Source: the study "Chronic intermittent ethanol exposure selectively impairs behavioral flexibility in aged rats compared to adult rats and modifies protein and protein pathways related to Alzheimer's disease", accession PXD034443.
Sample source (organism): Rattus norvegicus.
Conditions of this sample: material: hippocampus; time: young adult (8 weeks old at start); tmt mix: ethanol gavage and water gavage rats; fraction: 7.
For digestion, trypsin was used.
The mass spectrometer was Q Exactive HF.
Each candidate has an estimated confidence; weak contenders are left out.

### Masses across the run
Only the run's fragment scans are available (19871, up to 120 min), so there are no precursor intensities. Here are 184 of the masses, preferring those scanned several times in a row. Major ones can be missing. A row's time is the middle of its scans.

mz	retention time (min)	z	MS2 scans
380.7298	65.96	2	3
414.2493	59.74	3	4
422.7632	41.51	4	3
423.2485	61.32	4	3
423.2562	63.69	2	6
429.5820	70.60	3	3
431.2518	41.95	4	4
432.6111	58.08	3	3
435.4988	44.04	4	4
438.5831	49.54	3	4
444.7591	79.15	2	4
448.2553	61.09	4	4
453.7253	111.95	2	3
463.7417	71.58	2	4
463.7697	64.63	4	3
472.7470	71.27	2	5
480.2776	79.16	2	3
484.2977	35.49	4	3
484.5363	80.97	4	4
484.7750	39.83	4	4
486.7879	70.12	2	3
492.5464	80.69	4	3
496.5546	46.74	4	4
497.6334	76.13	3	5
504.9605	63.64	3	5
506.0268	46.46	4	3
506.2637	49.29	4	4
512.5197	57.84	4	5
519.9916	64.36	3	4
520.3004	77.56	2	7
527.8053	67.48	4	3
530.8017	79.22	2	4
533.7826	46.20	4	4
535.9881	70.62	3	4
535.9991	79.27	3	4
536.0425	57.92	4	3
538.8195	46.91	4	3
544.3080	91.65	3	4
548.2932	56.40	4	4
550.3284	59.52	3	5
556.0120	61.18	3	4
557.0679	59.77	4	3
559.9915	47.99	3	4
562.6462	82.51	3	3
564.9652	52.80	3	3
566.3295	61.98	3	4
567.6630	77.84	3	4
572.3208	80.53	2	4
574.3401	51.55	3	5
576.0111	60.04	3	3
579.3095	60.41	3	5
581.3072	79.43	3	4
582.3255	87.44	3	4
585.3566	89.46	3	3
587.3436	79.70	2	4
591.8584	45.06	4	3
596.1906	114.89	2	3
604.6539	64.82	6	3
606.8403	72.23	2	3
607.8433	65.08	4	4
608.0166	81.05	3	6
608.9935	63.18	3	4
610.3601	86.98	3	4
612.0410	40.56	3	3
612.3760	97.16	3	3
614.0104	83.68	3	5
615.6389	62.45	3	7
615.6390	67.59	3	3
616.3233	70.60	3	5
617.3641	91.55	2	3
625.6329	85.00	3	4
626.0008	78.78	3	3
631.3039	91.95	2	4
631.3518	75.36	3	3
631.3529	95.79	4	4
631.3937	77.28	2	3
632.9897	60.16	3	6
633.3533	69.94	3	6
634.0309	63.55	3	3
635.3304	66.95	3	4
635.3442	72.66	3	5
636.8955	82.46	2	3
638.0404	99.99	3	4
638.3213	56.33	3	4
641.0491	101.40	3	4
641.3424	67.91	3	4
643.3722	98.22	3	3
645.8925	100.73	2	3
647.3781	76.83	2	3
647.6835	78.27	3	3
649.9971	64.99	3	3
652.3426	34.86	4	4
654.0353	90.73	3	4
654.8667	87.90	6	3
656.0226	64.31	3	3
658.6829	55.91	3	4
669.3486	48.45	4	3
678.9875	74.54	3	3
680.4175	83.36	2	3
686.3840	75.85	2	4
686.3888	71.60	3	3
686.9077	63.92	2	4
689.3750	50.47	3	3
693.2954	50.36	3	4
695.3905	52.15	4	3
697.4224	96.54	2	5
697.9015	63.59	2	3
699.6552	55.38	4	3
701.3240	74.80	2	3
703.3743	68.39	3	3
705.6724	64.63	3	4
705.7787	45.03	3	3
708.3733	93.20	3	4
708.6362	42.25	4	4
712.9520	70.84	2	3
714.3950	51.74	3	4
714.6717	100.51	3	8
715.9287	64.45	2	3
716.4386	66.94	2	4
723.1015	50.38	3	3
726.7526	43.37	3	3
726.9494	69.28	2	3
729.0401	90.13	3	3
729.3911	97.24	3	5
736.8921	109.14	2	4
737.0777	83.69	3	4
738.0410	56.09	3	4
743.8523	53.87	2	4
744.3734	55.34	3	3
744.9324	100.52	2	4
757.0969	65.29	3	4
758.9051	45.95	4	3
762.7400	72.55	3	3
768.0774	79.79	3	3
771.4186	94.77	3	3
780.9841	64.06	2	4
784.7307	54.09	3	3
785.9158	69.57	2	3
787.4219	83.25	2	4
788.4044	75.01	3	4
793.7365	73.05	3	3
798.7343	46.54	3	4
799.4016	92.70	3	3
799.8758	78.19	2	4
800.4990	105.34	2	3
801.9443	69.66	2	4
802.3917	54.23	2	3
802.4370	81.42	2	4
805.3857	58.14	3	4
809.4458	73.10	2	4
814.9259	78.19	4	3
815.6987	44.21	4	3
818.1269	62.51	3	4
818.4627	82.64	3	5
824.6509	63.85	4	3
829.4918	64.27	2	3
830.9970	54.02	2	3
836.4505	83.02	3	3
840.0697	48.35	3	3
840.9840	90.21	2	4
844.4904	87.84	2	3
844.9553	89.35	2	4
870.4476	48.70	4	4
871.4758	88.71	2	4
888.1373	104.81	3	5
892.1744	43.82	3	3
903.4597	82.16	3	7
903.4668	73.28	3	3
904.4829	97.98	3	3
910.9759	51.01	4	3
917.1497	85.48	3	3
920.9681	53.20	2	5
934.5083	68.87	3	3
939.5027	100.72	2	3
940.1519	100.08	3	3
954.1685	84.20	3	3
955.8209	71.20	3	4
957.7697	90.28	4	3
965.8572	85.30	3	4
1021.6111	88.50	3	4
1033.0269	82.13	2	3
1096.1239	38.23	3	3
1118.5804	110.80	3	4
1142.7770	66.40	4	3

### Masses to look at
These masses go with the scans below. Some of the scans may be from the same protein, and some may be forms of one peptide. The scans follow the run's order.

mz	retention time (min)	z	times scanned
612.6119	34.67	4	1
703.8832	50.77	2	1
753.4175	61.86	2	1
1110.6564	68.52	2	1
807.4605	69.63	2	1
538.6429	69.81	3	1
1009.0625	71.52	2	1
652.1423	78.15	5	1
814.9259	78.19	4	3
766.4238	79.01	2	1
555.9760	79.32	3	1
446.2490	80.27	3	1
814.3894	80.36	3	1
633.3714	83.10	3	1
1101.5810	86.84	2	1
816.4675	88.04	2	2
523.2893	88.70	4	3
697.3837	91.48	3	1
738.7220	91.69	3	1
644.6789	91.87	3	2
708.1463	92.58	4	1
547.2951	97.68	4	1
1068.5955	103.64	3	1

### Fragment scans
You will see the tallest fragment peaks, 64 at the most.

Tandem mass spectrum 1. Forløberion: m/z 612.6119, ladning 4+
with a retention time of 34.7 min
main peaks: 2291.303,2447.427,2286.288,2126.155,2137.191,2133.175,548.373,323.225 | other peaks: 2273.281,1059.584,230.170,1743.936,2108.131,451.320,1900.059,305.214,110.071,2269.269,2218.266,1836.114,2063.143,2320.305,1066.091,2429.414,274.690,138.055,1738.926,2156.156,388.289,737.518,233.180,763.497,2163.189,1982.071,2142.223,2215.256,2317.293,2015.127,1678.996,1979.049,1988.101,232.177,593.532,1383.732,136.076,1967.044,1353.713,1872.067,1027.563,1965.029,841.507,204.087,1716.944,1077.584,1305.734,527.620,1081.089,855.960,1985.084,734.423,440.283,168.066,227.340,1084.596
Best match: [+304.2071]-K[+304.2071]NEEDENK[+304.2071]PK[+304.2071] 90%
Protein: SBF1/SBF2 domain-containing protein (6430548M08Rikl, A6IZL7)
Explained peaks:
mz,ion
451.32,y1
548.37,y2
274.69,y2²⁺
734.42,y7²⁺
855.96,y9²⁺
737.52,b1
1353.71,b6
1900.06,b8
1872.07,a8
2447.43,p
305.21,intact tag

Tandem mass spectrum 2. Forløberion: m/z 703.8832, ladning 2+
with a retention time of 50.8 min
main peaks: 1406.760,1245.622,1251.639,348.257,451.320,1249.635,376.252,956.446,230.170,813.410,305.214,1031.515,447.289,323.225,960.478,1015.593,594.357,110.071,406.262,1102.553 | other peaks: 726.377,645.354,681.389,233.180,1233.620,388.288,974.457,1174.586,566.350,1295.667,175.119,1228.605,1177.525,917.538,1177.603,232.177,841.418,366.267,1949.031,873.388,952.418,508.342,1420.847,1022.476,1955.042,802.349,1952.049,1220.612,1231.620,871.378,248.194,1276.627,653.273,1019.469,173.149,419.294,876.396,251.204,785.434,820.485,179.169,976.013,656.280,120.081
Best match: [+304.2071]-AAFSC[+57.0215]DK[+304.2071] 99%
Protein: Glyceraldehyde-3-phosphate dehydrogenase (Gapdh, P04797)
Explained peaks:
mz,ion
451.32,y1
566.35,y2
726.38,y3
813.41,y4
960.48,y5
1031.52,y6
376.25,b1
447.29,b2
594.36,b3
681.39,b4
841.42,b5
956.45,b6
348.26,a1
419.29,a2
1406.76,p
120.08,immonium F
305.21,intact tag

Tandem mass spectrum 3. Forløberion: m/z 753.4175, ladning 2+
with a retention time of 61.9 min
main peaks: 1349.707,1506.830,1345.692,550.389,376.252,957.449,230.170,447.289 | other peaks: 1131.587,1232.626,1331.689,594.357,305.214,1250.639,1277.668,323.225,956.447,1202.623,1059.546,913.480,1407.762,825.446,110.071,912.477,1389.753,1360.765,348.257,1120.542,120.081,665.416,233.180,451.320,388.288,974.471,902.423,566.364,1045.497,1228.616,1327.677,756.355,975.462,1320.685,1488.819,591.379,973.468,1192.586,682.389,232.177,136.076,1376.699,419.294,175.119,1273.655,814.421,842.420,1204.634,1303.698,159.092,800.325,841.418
Relative to scan 2, this peptide measures about 99.07 Da heavier. Recurring here: that scan's b1, b2, b3, b5 and b6. Shifted by that mass: scan 2's y1 to 550.39 (y2 here), y2 to 665.42 (y3 here), y3 to 825.45 (y4 here), y4 to 912.48 (y5 here), y5 to 1059.55 (y6 here).
Best match: [+304.2071]-AAFSC[+57.0215]DK[+304.2071]V 99%
Protein: Glyceraldehyde-3-phosphate dehydrogenase (Gapdh, P04797)
Explained peaks:
mz,ion
550.39,y2
665.42,y3
825.45,y4
912.48,y5
1059.55,y6
376.25,b1
447.29,b2
594.36,b3
841.42,b5
956.45,b6
348.26,a1
419.29,a2
566.36,a3
120.08,immonium F
305.21,intact tag

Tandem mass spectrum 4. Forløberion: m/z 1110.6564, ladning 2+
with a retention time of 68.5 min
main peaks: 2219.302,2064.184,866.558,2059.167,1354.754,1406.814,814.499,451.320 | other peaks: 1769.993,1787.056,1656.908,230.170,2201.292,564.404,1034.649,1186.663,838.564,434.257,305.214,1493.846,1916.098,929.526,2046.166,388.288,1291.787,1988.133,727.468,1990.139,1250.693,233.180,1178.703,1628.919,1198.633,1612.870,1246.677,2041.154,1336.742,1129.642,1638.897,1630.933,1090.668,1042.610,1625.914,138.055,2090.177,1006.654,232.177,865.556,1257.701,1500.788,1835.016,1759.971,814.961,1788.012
Best match: [+304.2071]-EK[+304.2071]PAGSIDSYLK[+304.2071] 99%
Protein: SBF1/SBF2 domain-containing protein (6430548M08Rikl, A6IZL7)
Explained peaks:
mz,ion
451.32,y1
564.40,y2
727.47,y3
814.50,y4
929.53,y5
1042.61,y6
1129.64,y7
1186.66,y8
1257.70,y9
1354.75,y10
1787.06,y11
434.26,b1
866.56,b2
1034.65,b4
1178.70,b6
1291.79,b7
1406.81,b8
1493.85,b9
1656.91,b10
1769.99,b11
1336.74,y10-H2O
1638.90,b10-H2O
838.56,a2
1006.65,a4
1628.92,a10
305.21,intact tag

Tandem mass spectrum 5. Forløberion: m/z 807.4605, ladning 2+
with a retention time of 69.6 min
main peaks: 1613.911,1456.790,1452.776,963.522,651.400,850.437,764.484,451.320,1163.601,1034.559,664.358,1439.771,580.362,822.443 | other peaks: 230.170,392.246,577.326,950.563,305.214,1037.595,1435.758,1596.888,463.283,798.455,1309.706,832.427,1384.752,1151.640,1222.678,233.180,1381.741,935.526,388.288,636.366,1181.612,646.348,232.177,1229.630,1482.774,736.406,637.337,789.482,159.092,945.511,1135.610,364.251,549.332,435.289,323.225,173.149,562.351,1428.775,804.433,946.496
Best match: [+304.2071]-SANSWLAEK[+304.2071] 99%
Protein: SBF1/SBF2 domain-containing protein (6430548M08Rikl, A6IZL7)
Explained peaks:
mz,ion
451.32,y1
580.36,y2
651.40,y3
764.48,y4
950.56,y5
1037.60,y6
1151.64,y7
1222.68,y8
392.25,b1
463.28,b2
577.33,b3
664.36,b4
850.44,b5
963.52,b6
1034.56,b7
1163.60,b8
562.35,y2-H2O
646.35,b4-H2O
832.43,b5-H2O
945.51,b6-H2O
946.50,b6-NH3
364.25,a1
435.29,a2
549.33,a3
636.37,a4
822.44,a5
935.53,a6
1135.61,a8
798.46,p-H2O²⁺
1613.91,p
159.09,immonium W
305.21,intact tag

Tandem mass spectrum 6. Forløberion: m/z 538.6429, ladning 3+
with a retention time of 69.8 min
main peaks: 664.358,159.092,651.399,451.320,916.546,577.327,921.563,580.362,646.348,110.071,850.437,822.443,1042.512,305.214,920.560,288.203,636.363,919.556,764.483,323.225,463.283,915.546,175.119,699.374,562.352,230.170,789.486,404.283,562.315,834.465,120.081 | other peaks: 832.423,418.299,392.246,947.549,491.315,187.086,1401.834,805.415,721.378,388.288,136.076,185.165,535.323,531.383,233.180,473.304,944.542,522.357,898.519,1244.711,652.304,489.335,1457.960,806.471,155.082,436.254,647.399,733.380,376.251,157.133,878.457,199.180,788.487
The same neutral mass as scan 5, in a different charge state and at about the same time. The peaks in common include scan 5's b2, b3, b4, b5, y1, y2, y3 and y4.
Best match: [+304.2071]-SANSWLAEK[+304.2071] 99%
Protein: SBF1/SBF2 domain-containing protein (6430548M08Rikl, A6IZL7)
Explained peaks:
mz,ion
451.32,y1
580.36,y2
651.40,y3
764.48,y4
392.25,b1
463.28,b2
577.33,b3
664.36,b4
850.44,b5
562.35,y2-H2O
646.35,b4-H2O
832.42,b5-H2O
636.36,a4
822.44,a5
159.09,immonium W
305.21,intact tag

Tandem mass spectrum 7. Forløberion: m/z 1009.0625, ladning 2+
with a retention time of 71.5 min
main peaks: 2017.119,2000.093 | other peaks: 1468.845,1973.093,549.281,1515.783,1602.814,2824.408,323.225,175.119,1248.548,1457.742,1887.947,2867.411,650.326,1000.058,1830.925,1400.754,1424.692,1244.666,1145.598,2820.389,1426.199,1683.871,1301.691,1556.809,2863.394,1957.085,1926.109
Best match: [+304.2071]-RVPTPNVSVVDLTC[+57.0215]R 90%
Protein: Glyceraldehyde-3-phosphate dehydrogenase (Gapdh, P04797) (or a close relative)
Explained peaks:
mz,ion
175.12,y1
549.28,y4
1457.74,y13
1556.81,y14
1468.85,b11
1000.06,p-H2O²⁺
2017.12,p

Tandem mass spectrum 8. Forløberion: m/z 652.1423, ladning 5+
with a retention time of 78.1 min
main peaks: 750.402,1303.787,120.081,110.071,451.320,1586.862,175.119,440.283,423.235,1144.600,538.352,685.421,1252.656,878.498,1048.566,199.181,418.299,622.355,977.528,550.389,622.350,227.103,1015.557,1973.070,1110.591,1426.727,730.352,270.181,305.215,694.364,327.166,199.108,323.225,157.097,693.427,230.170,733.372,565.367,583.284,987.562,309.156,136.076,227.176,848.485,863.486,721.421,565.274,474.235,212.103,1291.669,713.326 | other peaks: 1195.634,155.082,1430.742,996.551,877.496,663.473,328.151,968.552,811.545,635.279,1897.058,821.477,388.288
Best match: [+304.2071]-QQPTQFINPETPGYVGFANLPNQVHR 90%
Protein: Septin-2 (Septin2, Q91Y81)
Explained peaks:
mz,ion
175.12,y1
750.40,y6
863.49,y7
977.53,y8
1048.57,y9
1195.63,y10
1252.66,y11
733.37,y6-NH3
309.16,int QPT-H2O
327.17,int QPT
328.15,int PET
474.24,int PTQF
110.07,immonium H
120.08,immonium F
136.08,immonium Y
305.22,intact tag

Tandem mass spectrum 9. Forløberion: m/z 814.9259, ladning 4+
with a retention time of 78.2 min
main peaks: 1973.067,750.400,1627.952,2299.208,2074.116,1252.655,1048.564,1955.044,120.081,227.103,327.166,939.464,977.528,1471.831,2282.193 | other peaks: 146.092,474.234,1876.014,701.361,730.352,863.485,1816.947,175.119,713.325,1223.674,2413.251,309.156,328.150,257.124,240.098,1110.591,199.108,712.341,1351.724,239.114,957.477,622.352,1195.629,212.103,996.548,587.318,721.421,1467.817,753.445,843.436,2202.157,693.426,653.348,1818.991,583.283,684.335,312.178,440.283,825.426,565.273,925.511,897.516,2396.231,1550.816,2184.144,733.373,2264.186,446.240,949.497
Same neutral mass as scan 8, in a different charge state and at about the same time. Shared peaks include scan 8's y1, y6, y7, y8, y9, y10 and y11.
Best match: [+304.2071]-QQPTQFINPETPGYVGFANLPNQVHR 90%
Protein: Septin-2 (Septin2, Q91Y81)
Explained peaks:
mz,ion
175.12,y1
312.18,y2
653.35,y5
750.40,y6
863.49,y7
977.53,y8
1048.56,y9
1195.63,y10
1252.66,y11
1351.72,y12
733.37,y6-NH3
309.16,int QPT-H2O
327.17,int QPT
328.15,int PET
446.24,int FANL
474.23,int PTQF
587.32,int PTQFI
701.36,int PTQFIN
120.08,immonium F

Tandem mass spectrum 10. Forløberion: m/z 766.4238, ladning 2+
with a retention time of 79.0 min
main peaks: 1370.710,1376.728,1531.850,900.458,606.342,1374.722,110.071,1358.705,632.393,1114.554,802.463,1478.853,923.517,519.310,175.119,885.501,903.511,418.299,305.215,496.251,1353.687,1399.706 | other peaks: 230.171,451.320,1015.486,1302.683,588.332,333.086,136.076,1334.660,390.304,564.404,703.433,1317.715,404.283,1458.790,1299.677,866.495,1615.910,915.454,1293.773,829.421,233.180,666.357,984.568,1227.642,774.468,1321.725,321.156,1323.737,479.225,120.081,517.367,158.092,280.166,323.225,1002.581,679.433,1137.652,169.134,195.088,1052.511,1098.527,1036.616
Best match: [+304.2071]-IVDAYGIGTYR 99%
Protein: V-type proton ATPase 116 kDa subunit a 1 (Atp6v0a1, P25286)
Explained peaks:
mz,ion
175.12,y1
496.25,y4
666.36,y6
829.42,y7
900.46,y8
1015.49,y9
1114.55,y10
418.30,b1
517.37,b2
632.39,b3
703.43,b4
866.50,b5
923.52,b6
158.09,y1-NH3
321.16,y2-NH3
479.23,y4-NH3
390.30,a1
1531.85,p
136.08,immonium Y
305.22,intact tag

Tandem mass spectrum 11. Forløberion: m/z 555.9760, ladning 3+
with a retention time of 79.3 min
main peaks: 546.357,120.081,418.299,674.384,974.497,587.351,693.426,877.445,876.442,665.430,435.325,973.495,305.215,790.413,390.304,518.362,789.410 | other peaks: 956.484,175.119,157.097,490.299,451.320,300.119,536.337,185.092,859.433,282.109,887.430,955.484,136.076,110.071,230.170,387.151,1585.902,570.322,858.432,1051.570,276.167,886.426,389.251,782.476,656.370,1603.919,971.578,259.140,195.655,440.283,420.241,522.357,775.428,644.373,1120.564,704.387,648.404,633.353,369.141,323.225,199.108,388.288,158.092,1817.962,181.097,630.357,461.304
Best match: [+304.2071]-LQFPSDSPTLTR 99%
Protein: Tubulin-specific chaperone E (Tbce, Q5FVQ9)
Explained peaks:
mz,ion
175.12,y1
276.17,y2
389.25,y3
490.30,y4
587.35,y5
674.38,y6
789.41,y7
876.44,y8
973.50,y9
1120.56,y10
418.30,b1
546.36,b2
693.43,b3
158.09,y1-NH3
259.14,y2-NH3
570.32,y5-NH3
656.37,y6-H2O
858.43,y8-H2O
955.48,y9-H2O
390.30,a1
518.36,a2
665.43,a3
157.10,int PS-CO
181.10,int PT-H2O
185.09,int PS
199.11,int PT
282.11,int PSD-H2O
300.12,int PSD
387.15,int PSDS
120.08,immonium F
305.22,intact tag

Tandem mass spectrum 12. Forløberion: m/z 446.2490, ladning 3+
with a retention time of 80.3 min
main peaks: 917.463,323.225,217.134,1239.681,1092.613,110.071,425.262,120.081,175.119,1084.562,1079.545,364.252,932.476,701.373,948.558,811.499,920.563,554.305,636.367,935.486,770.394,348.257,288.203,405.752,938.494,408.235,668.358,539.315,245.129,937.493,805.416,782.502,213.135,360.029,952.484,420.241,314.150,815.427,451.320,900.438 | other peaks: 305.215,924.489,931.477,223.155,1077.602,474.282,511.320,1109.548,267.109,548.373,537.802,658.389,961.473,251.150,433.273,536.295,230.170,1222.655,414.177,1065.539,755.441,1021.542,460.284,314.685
Best match: [+304.2071]-PFSFEHIR 99%
Protein: V-type proton ATPase 116 kDa subunit a 1 (Atp6v0a1, P25286)
Explained peaks:
mz,ion
175.12,y1
288.20,y2
425.26,y3
213.14,y3²⁺
554.31,y4
701.37,y5
636.37,b3
408.24,y3-NH3
536.30,y4-H2O
770.39,y6-H2O
917.46,y7-H2O
414.18,int FEH
110.07,immonium H
120.08,immonium F
305.22,intact tag

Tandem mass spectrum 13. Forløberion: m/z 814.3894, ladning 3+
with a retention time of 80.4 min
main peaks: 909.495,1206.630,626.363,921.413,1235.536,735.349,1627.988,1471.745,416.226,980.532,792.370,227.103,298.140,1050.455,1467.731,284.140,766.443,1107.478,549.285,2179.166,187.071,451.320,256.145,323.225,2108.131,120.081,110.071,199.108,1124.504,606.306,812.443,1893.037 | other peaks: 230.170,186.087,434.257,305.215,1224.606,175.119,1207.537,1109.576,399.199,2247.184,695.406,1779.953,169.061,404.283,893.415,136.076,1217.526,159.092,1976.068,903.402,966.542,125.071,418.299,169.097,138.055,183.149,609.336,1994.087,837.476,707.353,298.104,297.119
Best match: [+304.2071]-EDGEGEEGQPEAPWPLPSGR 99%
Protein: Scribble planar cell polarity protein (Scrib, A0ABK0LKA1)
Explained peaks:
mz,ion
175.12,y1
416.23,y4
626.36,y6
812.44,y7
909.50,y8
980.53,y9
1109.58,y10
1206.63,y11
434.26,b1
549.29,b2
606.31,b3
735.35,b4
792.37,b5
921.41,b6
1050.46,b7
1107.48,b8
1235.54,b9
399.20,y4-NH3
609.34,y6-NH3
903.40,b6-H2O
1217.53,b9-H2O
707.35,a4
893.42,a6
1207.54,a9
169.06,int GE-H2O
169.10,int AP
186.09,int GQ
187.07,int GE
199.11,int PE-CO
227.10,int PE
256.15,int PW-CO
284.14,int PW
298.14,int PEA
159.09,immonium W
305.22,intact tag

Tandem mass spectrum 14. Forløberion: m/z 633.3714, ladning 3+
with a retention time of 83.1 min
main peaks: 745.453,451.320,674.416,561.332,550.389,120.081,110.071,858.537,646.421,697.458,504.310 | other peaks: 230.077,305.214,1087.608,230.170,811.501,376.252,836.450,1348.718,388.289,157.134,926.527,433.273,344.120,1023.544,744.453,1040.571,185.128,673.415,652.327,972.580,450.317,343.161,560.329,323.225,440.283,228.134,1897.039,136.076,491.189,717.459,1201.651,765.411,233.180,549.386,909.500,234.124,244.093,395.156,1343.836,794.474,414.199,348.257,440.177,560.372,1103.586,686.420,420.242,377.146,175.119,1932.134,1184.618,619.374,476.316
Best match: [+304.2071]-AGAGIALNDNFVK[+304.2071] 99%
Protein: Glyceraldehyde-3-phosphate dehydrogenase (Gapdh, P04797)
Explained peaks:
mz,ion
451.32,y1
550.39,y2
697.46,y3
811.50,y4
926.53,y5
1040.57,y6
376.25,b1
433.27,b2
504.31,b3
561.33,b4
674.42,b5
745.45,b6
858.54,b7
972.58,b8
1087.61,b9
1201.65,b10
1348.72,b11
794.47,y4-NH3
909.50,y5-NH3
1023.54,y6-NH3
1184.62,b10-NH3
348.26,a1
476.32,a3
646.42,a5
717.46,a6
157.13,int IA-CO
185.13,int IA
228.13,int LN
230.08,int ND
343.16,int LND
344.12,int NDN
377.15,int DNF
414.20,int ALND
491.19,int NDNF
120.08,immonium F
305.21,intact tag

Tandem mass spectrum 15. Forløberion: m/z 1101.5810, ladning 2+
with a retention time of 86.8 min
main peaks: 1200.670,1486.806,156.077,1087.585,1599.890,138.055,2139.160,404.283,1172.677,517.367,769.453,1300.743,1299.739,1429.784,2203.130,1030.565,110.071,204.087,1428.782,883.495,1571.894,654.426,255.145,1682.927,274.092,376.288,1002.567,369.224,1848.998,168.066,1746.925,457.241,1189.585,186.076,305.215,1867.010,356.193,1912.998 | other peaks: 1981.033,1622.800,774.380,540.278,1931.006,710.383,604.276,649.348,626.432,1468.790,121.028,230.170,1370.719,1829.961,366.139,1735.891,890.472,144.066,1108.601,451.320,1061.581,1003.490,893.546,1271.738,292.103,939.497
Best match: [+304.2071]-VIHDNFGIVEGLM[+15.9949]TTVH 99%
Protein: Glyceraldehyde-3-phosphate dehydrogenase (Gapdh, P04797)
Explained peaks:
mz,ion
156.08,y1
255.15,y2
356.19,y3
457.24,y4
604.28,y5
774.38,y7
404.28,b1
517.37,b2
654.43,b3
769.45,b4
883.50,b5
1030.57,b6
1087.59,b7
1200.67,b8
1299.74,b9
1428.78,b10
540.28,y5-CH4SO
710.38,y7-CH4SO
1108.60,y11-CH4SO
1931.01,b15-NH3
376.29,a1
626.43,a3
1002.57,a6
1172.68,a8
1271.74,a9
110.07,immonium H
305.22,intact tag
1300.74,b9+i
1429.78,b10+i

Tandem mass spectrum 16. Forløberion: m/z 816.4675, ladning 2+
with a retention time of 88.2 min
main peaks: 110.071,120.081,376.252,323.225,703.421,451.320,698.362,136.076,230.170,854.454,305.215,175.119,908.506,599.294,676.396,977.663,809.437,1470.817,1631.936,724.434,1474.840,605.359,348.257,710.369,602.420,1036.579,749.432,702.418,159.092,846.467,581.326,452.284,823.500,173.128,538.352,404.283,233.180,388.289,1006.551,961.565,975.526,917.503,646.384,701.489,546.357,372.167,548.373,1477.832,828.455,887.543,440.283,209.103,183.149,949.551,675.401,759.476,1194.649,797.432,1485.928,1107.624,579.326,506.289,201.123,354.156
Best match: [+304.2071]-FEEVVWSK[+304.2071] 99%
Protein: Neuroligin-2 (Nlgn2, Q62888)
Explained peaks:
mz,ion
451.32,y1
538.35,y2
724.43,y3
823.50,y4
452.28,b1
581.33,b2
710.37,b3
809.44,b4
908.51,b5
1631.94,p
120.08,immonium F
159.09,immonium W
305.22,intact tag

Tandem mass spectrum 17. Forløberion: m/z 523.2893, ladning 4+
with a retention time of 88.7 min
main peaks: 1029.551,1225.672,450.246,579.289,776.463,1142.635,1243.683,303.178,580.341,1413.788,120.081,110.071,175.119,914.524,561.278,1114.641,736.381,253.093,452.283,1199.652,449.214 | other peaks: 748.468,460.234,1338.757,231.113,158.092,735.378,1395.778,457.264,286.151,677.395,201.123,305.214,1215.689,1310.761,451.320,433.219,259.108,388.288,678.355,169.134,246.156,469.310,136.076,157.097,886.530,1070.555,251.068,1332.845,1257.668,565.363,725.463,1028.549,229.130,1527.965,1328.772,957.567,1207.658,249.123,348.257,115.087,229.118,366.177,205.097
Best match: [+304.2071]-FQPVHDLTIGVEFGAR 99%
Protein: RAB2B, member RAS oncogene family (Rab2b, A0A8I6G3N4)
Explained peaks:
mz,ion
175.12,y1
246.16,y2
303.18,y3
450.25,y4
579.29,y5
678.36,y6
735.38,y7
452.28,b1
580.34,b2
677.40,b3
776.46,b4
457.26,b5²⁺
1028.55,b6
158.09,y1-NH3
229.13,y2-NH3
286.15,y3-NH3
433.22,y4-NH3
561.28,y5-H2O
748.47,a4
157.10,int GV
201.12,int DL-CO
205.10,int FG
229.12,int DL
253.09,int HD
366.18,int HDL
449.21,int PVHD
110.07,immonium H
120.08,immonium F
305.21,intact tag

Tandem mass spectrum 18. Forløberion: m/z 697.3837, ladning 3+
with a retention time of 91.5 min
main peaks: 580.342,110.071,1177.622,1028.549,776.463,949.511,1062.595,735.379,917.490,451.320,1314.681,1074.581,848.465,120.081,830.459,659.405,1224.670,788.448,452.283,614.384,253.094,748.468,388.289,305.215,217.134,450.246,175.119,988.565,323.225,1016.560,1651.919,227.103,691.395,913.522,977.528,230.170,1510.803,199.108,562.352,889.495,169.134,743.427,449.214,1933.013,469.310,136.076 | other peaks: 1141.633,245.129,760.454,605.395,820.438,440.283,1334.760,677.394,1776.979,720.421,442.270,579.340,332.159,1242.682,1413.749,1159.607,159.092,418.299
Same neutral mass as scan 17, in a different charge state, but 3 min later. Shared peaks include scan 17's b1, b2, b3, b4, b6, y1, y4 and y7.
Best match: [+304.2071]-FQPVHDLTIGVEFGAR 99%
Protein: RAB2B, member RAS oncogene family (Rab2b, A0A8I6G3N4)
Explained peaks:
mz,ion
175.12,y1
450.25,y4
735.38,y7
848.47,y8
949.51,y9
1062.60,y10
1177.62,y11
1314.68,y12
1413.75,y13
1510.80,y14
452.28,b1
580.34,b2
677.39,b3
776.46,b4
913.52,b5
1028.55,b6
1141.63,b7
1242.68,b8
830.46,y8-H2O
1159.61,y11-H2O
1224.67,b8-H2O
748.47,a4
253.09,int HD
449.21,int PVHD
110.07,immonium H
120.08,immonium F
305.22,intact tag

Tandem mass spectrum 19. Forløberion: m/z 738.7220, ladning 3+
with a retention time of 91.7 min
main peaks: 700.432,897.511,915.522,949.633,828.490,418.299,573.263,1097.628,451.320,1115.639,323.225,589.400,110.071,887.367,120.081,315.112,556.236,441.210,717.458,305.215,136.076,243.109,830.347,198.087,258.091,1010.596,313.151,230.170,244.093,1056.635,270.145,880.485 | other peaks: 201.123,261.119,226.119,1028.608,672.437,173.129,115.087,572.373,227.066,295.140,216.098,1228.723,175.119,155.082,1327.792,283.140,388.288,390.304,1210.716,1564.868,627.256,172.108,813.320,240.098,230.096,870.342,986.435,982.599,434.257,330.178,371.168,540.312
Best match: [+304.2071]-IGPQQSISLVGPC[+57.0215]PSQQN 99%
Protein: RAB2B, member RAS oncogene family (Rab2b, A0A8I6G3N4)
Explained peaks:
mz,ion
261.12,y2
573.26,y5
830.35,y7
887.37,y8
986.44,y9
418.30,b1
572.37,b3
700.43,b4
828.49,b5
915.52,b6
1028.61,b7
1115.64,b8
1228.72,b9
1327.79,b10
243.11,y2-H2O
244.09,y2-NH3
371.17,y3-H2O
556.24,y5-NH3
813.32,y7-NH3
870.34,y8-NH3
897.51,b6-H2O
1010.60,b7-H2O
1097.63,b8-H2O
1210.72,b9-H2O
390.30,a1
672.44,a4
155.08,int GP
173.13,int SI-CO
198.09,int QS-H2O
201.12,int SI
216.10,int QS
226.12,int PQ
230.10,int PC[+57.0215]-CO
258.09,int PC[+57.0215]
283.14,int GPQ
295.14,int PSQ-H2O
313.15,int PSQ
315.11,int GPC[+57.0215]
441.21,int PQQS
305.22,intact tag

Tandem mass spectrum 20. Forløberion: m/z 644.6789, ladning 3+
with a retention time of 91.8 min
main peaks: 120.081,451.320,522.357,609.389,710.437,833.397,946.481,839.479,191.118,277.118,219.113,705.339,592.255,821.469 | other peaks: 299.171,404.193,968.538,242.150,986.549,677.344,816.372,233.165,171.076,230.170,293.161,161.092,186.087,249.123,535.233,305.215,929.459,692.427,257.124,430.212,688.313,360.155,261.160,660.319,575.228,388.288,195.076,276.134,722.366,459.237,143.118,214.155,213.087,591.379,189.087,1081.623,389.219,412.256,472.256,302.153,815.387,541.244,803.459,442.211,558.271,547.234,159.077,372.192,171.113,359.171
Best match: FAGQMGIQLFETSAK[+304.2071] 99%
Protein: Ras-related protein Rab-35 (Rab35, Q5U316)
Explained peaks:
mz,ion
451.32,y1
522.36,y2
609.39,y3
710.44,y4
839.48,y5
986.55,y6
219.11,b2
276.13,b3
404.19,b4
535.23,b5
592.26,b6
705.34,b7
833.40,b8
946.48,b9
591.38,y3-H2O
692.43,y4-H2O
821.47,y5-H2O
968.54,y6-H2O
1081.62,y7-H2O
575.23,b6-NH3
688.31,b7-NH3
815.39,b8-H2O
816.37,b8-NH3
929.46,b9-NH3
191.12,a2
677.34,a7
143.12,int GI-CO
159.08,int SA
161.09,int TS-CO
171.08,int TS-H2O
171.11,int GI
186.09,int GQ
189.09,int TS
214.16,int IQ-CO
233.17,int LF-CO
242.15,int IQ
249.12,int FE-CO
257.12,int AGQ
261.16,int LF
277.12,int FE
299.17,int GIQ
302.15,int MGI
389.22,int QLF
412.26,int GIQL
430.21,int QMGI
120.08,immonium F
305.22,intact tag

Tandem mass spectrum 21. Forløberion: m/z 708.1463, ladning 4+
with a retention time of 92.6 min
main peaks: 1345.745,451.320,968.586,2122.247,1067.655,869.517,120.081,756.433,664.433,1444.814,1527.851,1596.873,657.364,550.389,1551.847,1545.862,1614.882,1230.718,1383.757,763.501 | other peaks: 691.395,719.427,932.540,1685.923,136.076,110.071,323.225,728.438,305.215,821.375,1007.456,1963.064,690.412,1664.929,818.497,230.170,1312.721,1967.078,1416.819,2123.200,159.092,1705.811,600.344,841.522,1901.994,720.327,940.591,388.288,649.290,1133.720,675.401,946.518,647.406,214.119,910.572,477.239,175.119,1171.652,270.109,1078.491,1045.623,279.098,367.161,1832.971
Best match: [+304.2071]-GTHGVIVVYDVTSAESFVNVK[+304.2071] 99%
Protein: Ras-related protein Rab-35 (Rab35, Q5U316)
Explained peaks:
mz,ion
451.32,y1
550.39,y2
664.43,y3
763.50,y4
910.57,y5
600.34,b3
657.36,b4
756.43,b5
869.52,b6
968.59,b7
1067.66,b8
1230.72,b9
1345.75,b10
1444.81,b11
1545.86,b12
1832.97,b15
647.41,y3-NH3
1527.85,b12-H2O
1614.88,b13-H2O
1685.92,b14-H2O
1901.99,b16-H2O
728.44,a5
841.52,a6
940.59,a7
1416.82,a11
214.12,int VN
279.10,int YD
110.07,immonium H
120.08,immonium F
136.08,immonium Y
305.22,intact tag

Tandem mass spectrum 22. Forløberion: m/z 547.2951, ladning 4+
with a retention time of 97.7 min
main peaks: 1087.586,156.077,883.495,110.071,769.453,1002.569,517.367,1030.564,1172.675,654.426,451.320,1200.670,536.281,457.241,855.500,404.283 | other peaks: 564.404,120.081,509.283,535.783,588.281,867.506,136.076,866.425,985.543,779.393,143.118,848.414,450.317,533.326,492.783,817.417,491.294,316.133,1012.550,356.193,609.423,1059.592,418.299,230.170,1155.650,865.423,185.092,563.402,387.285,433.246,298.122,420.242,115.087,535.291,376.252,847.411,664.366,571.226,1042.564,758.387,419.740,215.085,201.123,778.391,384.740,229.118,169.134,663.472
Compared with scan 15, this peptide measures about 16.00 Da lighter. Recurring here: scan 15's b4, b5, b6, b7, b8, y1, y3 and y4. Moved by the same mass: scan 15's y5 to 588.28, y7 to 758.39.
Best match: [+304.2071]-VIHDNFGIVEGLMTTVH 99%
Protein: Glyceraldehyde-3-phosphate dehydrogenase (Gapdh, P04797)
Explained peaks:
mz,ion
156.08,y1
356.19,y3
457.24,y4
588.28,y5
758.39,y7
404.28,b1
517.37,b2
654.43,b3
769.45,b4
883.50,b5
1030.56,b6
1087.59,b7
1200.67,b8
433.25,b5-H2O²⁺
1012.55,b6-H2O
535.29,b7-H2O²⁺
535.78,b7-NH3²⁺
855.50,a5
1002.57,a6
1059.59,a7
1172.68,a8
201.12,int TV
229.12,int VE
110.07,immonium H
120.08,immonium F

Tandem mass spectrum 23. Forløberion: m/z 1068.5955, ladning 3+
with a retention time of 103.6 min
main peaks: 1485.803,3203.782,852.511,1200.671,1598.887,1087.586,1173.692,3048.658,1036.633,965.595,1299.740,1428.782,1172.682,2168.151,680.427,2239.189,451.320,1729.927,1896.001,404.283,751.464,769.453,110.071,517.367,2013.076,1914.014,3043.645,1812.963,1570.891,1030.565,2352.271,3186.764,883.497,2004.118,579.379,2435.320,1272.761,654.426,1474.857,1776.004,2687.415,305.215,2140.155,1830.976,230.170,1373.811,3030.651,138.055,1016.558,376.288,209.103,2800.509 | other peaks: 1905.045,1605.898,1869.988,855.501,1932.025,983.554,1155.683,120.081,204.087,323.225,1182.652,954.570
Compared with scan 22, the neutral mass is about 1017.61 Da heavier. Shared peaks include scan 22's b1, b2, b3, b4, b5, b6, b7 and b8. Shifted by that mass: that scan's y1 to 1173.69 (y8 here), y3 to 1373.81 (y10 here), y4 to 1474.86 (y11 here), y5 to 1605.90 (y12 here), y7 to 1776.00 (y14 here).
Best match: [+304.2071]-VIHDNFGIVEGLMTTVHAITATQK[+304.2071] 99%
Protein: Glyceraldehyde-3-phosphate dehydrogenase (Gapdh, P04797)
Explained peaks:
mz,ion
451.32,y1
579.38,y2
680.43,y3
751.46,y4
852.51,y5
965.60,y6
1036.63,y7
1173.69,y8
1272.76,y9
1373.81,y10
1474.86,y11
1605.90,y12
1776.00,y14
1905.05,y15
2004.12,y16
2435.32,y20
2687.42,y22
2800.51,y23
404.28,b1
517.37,b2
654.43,b3
769.45,b4
883.50,b5
1030.57,b6
1087.59,b7
1200.67,b8
1299.74,b9
1428.78,b10
1485.80,b11
1598.89,b12
1729.93,b13
1830.98,b14
1932.03,b15
2168.15,b17
2239.19,b18
2352.27,b19
1155.68,y8-H2O
1182.65,b8-H2O
1812.96,b14-H2O
1914.01,b15-H2O
2013.08,b16-H2O
376.29,a1
855.50,a5
1172.68,a8
1570.89,a12
2140.16,a17
3203.78,p
209.10,int HA
110.07,immonium H
120.08,immonium F
305.22,intact tag

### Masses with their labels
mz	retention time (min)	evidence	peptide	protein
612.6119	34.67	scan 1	[+304.2071]-K[+304.2071]NEEDENK[+304.2071]PK[+304.2071]	SBF1/SBF2 domain-containing protein (A6IZL7)
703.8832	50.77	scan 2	[+304.2071]-AAFSC[+57.0215]DK[+304.2071]	Gapdh
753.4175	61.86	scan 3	[+304.2071]-AAFSC[+57.0215]DK[+304.2071]V	Gapdh
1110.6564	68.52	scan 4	[+304.2071]-EK[+304.2071]PAGSIDSYLK[+304.2071]	SBF1/SBF2 domain-containing protein (A6IZL7)
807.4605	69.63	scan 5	[+304.2071]-SANSWLAEK[+304.2071]	SBF1/SBF2 domain-containing protein (A6IZL7)
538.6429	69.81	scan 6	[+304.2071]-SANSWLAEK[+304.2071]	SBF1/SBF2 domain-containing protein (A6IZL7)
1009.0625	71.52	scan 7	[+304.2071]-RVPTPNVSVVDLTC[+57.0215]R	Gapdh (or a close relative)
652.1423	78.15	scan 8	[+304.2071]-QQPTQFINPETPGYVGFANLPNQVHR	Septin2
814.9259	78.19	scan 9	[+304.2071]-QQPTQFINPETPGYVGFANLPNQVHR	Septin2
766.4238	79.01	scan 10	[+304.2071]-IVDAYGIGTYR	Atp6v0a1
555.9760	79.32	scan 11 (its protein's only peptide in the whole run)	[+304.2071]-LQFPSDSPTLTR	Tbce (rests on one peptide)
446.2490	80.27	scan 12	[+304.2071]-PFSFEHIR	Atp6v0a1
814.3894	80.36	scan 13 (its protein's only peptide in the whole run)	[+304.2071]-EDGEGEEGQPEAPWPLPSGR	Scrib (rests on one peptide)
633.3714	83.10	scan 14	[+304.2071]-AGAGIALNDNFVK[+304.2071]	Gapdh
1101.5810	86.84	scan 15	[+304.2071]-VIHDNFGIVEGLM[+15.9949]TTVH	Gapdh
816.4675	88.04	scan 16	[+304.2071]-FEEVVWSK[+304.2071]	Nlgn2
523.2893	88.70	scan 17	[+304.2071]-FQPVHDLTIGVEFGAR	Rab2b
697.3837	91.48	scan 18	[+304.2071]-FQPVHDLTIGVEFGAR	Rab2b
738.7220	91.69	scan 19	[+304.2071]-IGPQQSISLVGPC[+57.0215]PSQQN	Rab2b
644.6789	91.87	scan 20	FAGQMGIQLFETSAK[+304.2071]	Rab35
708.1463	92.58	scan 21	[+304.2071]-GTHGVIVVYDVTSAESFVNVK[+304.2071]	Rab35
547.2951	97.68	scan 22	[+304.2071]-VIHDNFGIVEGLMTTVH	Gapdh
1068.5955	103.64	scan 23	[+304.2071]-VIHDNFGIVEGLMTTVHAITATQK[+304.2071]	Gapdh

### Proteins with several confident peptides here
- Scans 1, 4, 5 and 6: 3 peptides of SBF1/SBF2 domain-containing protein (6430548M08Rikl, A6IZL7). These scans cover residues 203-223 and 255-264 of its 407 residues.
- Scans 2, 3, 7, 14, 15, 22 and 23: 6 peptides of Glyceraldehyde-3-phosphate dehydrogenase (Gapdh, P04797). These scans cover residues 19-26, 161-184, 232-246 and 295-307 of its 333 residues. 1 of the peptides could also come from a close relative.
- Scans 10 and 12: 2 peptides of V-type proton ATPase 116 kDa subunit a 1 (Atp6v0a1, P25286). These scans cover residues 377-387 and 825-832 of its 838 residues.
- Scans 17, 18 and 19: 2 peptides of RAB2B, member RAS oncogene family (Rab2b, A0A8I6G3N4). These scans cover residues 31-46 and 197-214 of its 225 residues.
- Scans 20 and 21: 2 peptides of Ras-related protein Rab-35 (Rab35, Q5U316). These scans cover residues 80-100 and 138-152 of its 201 residues.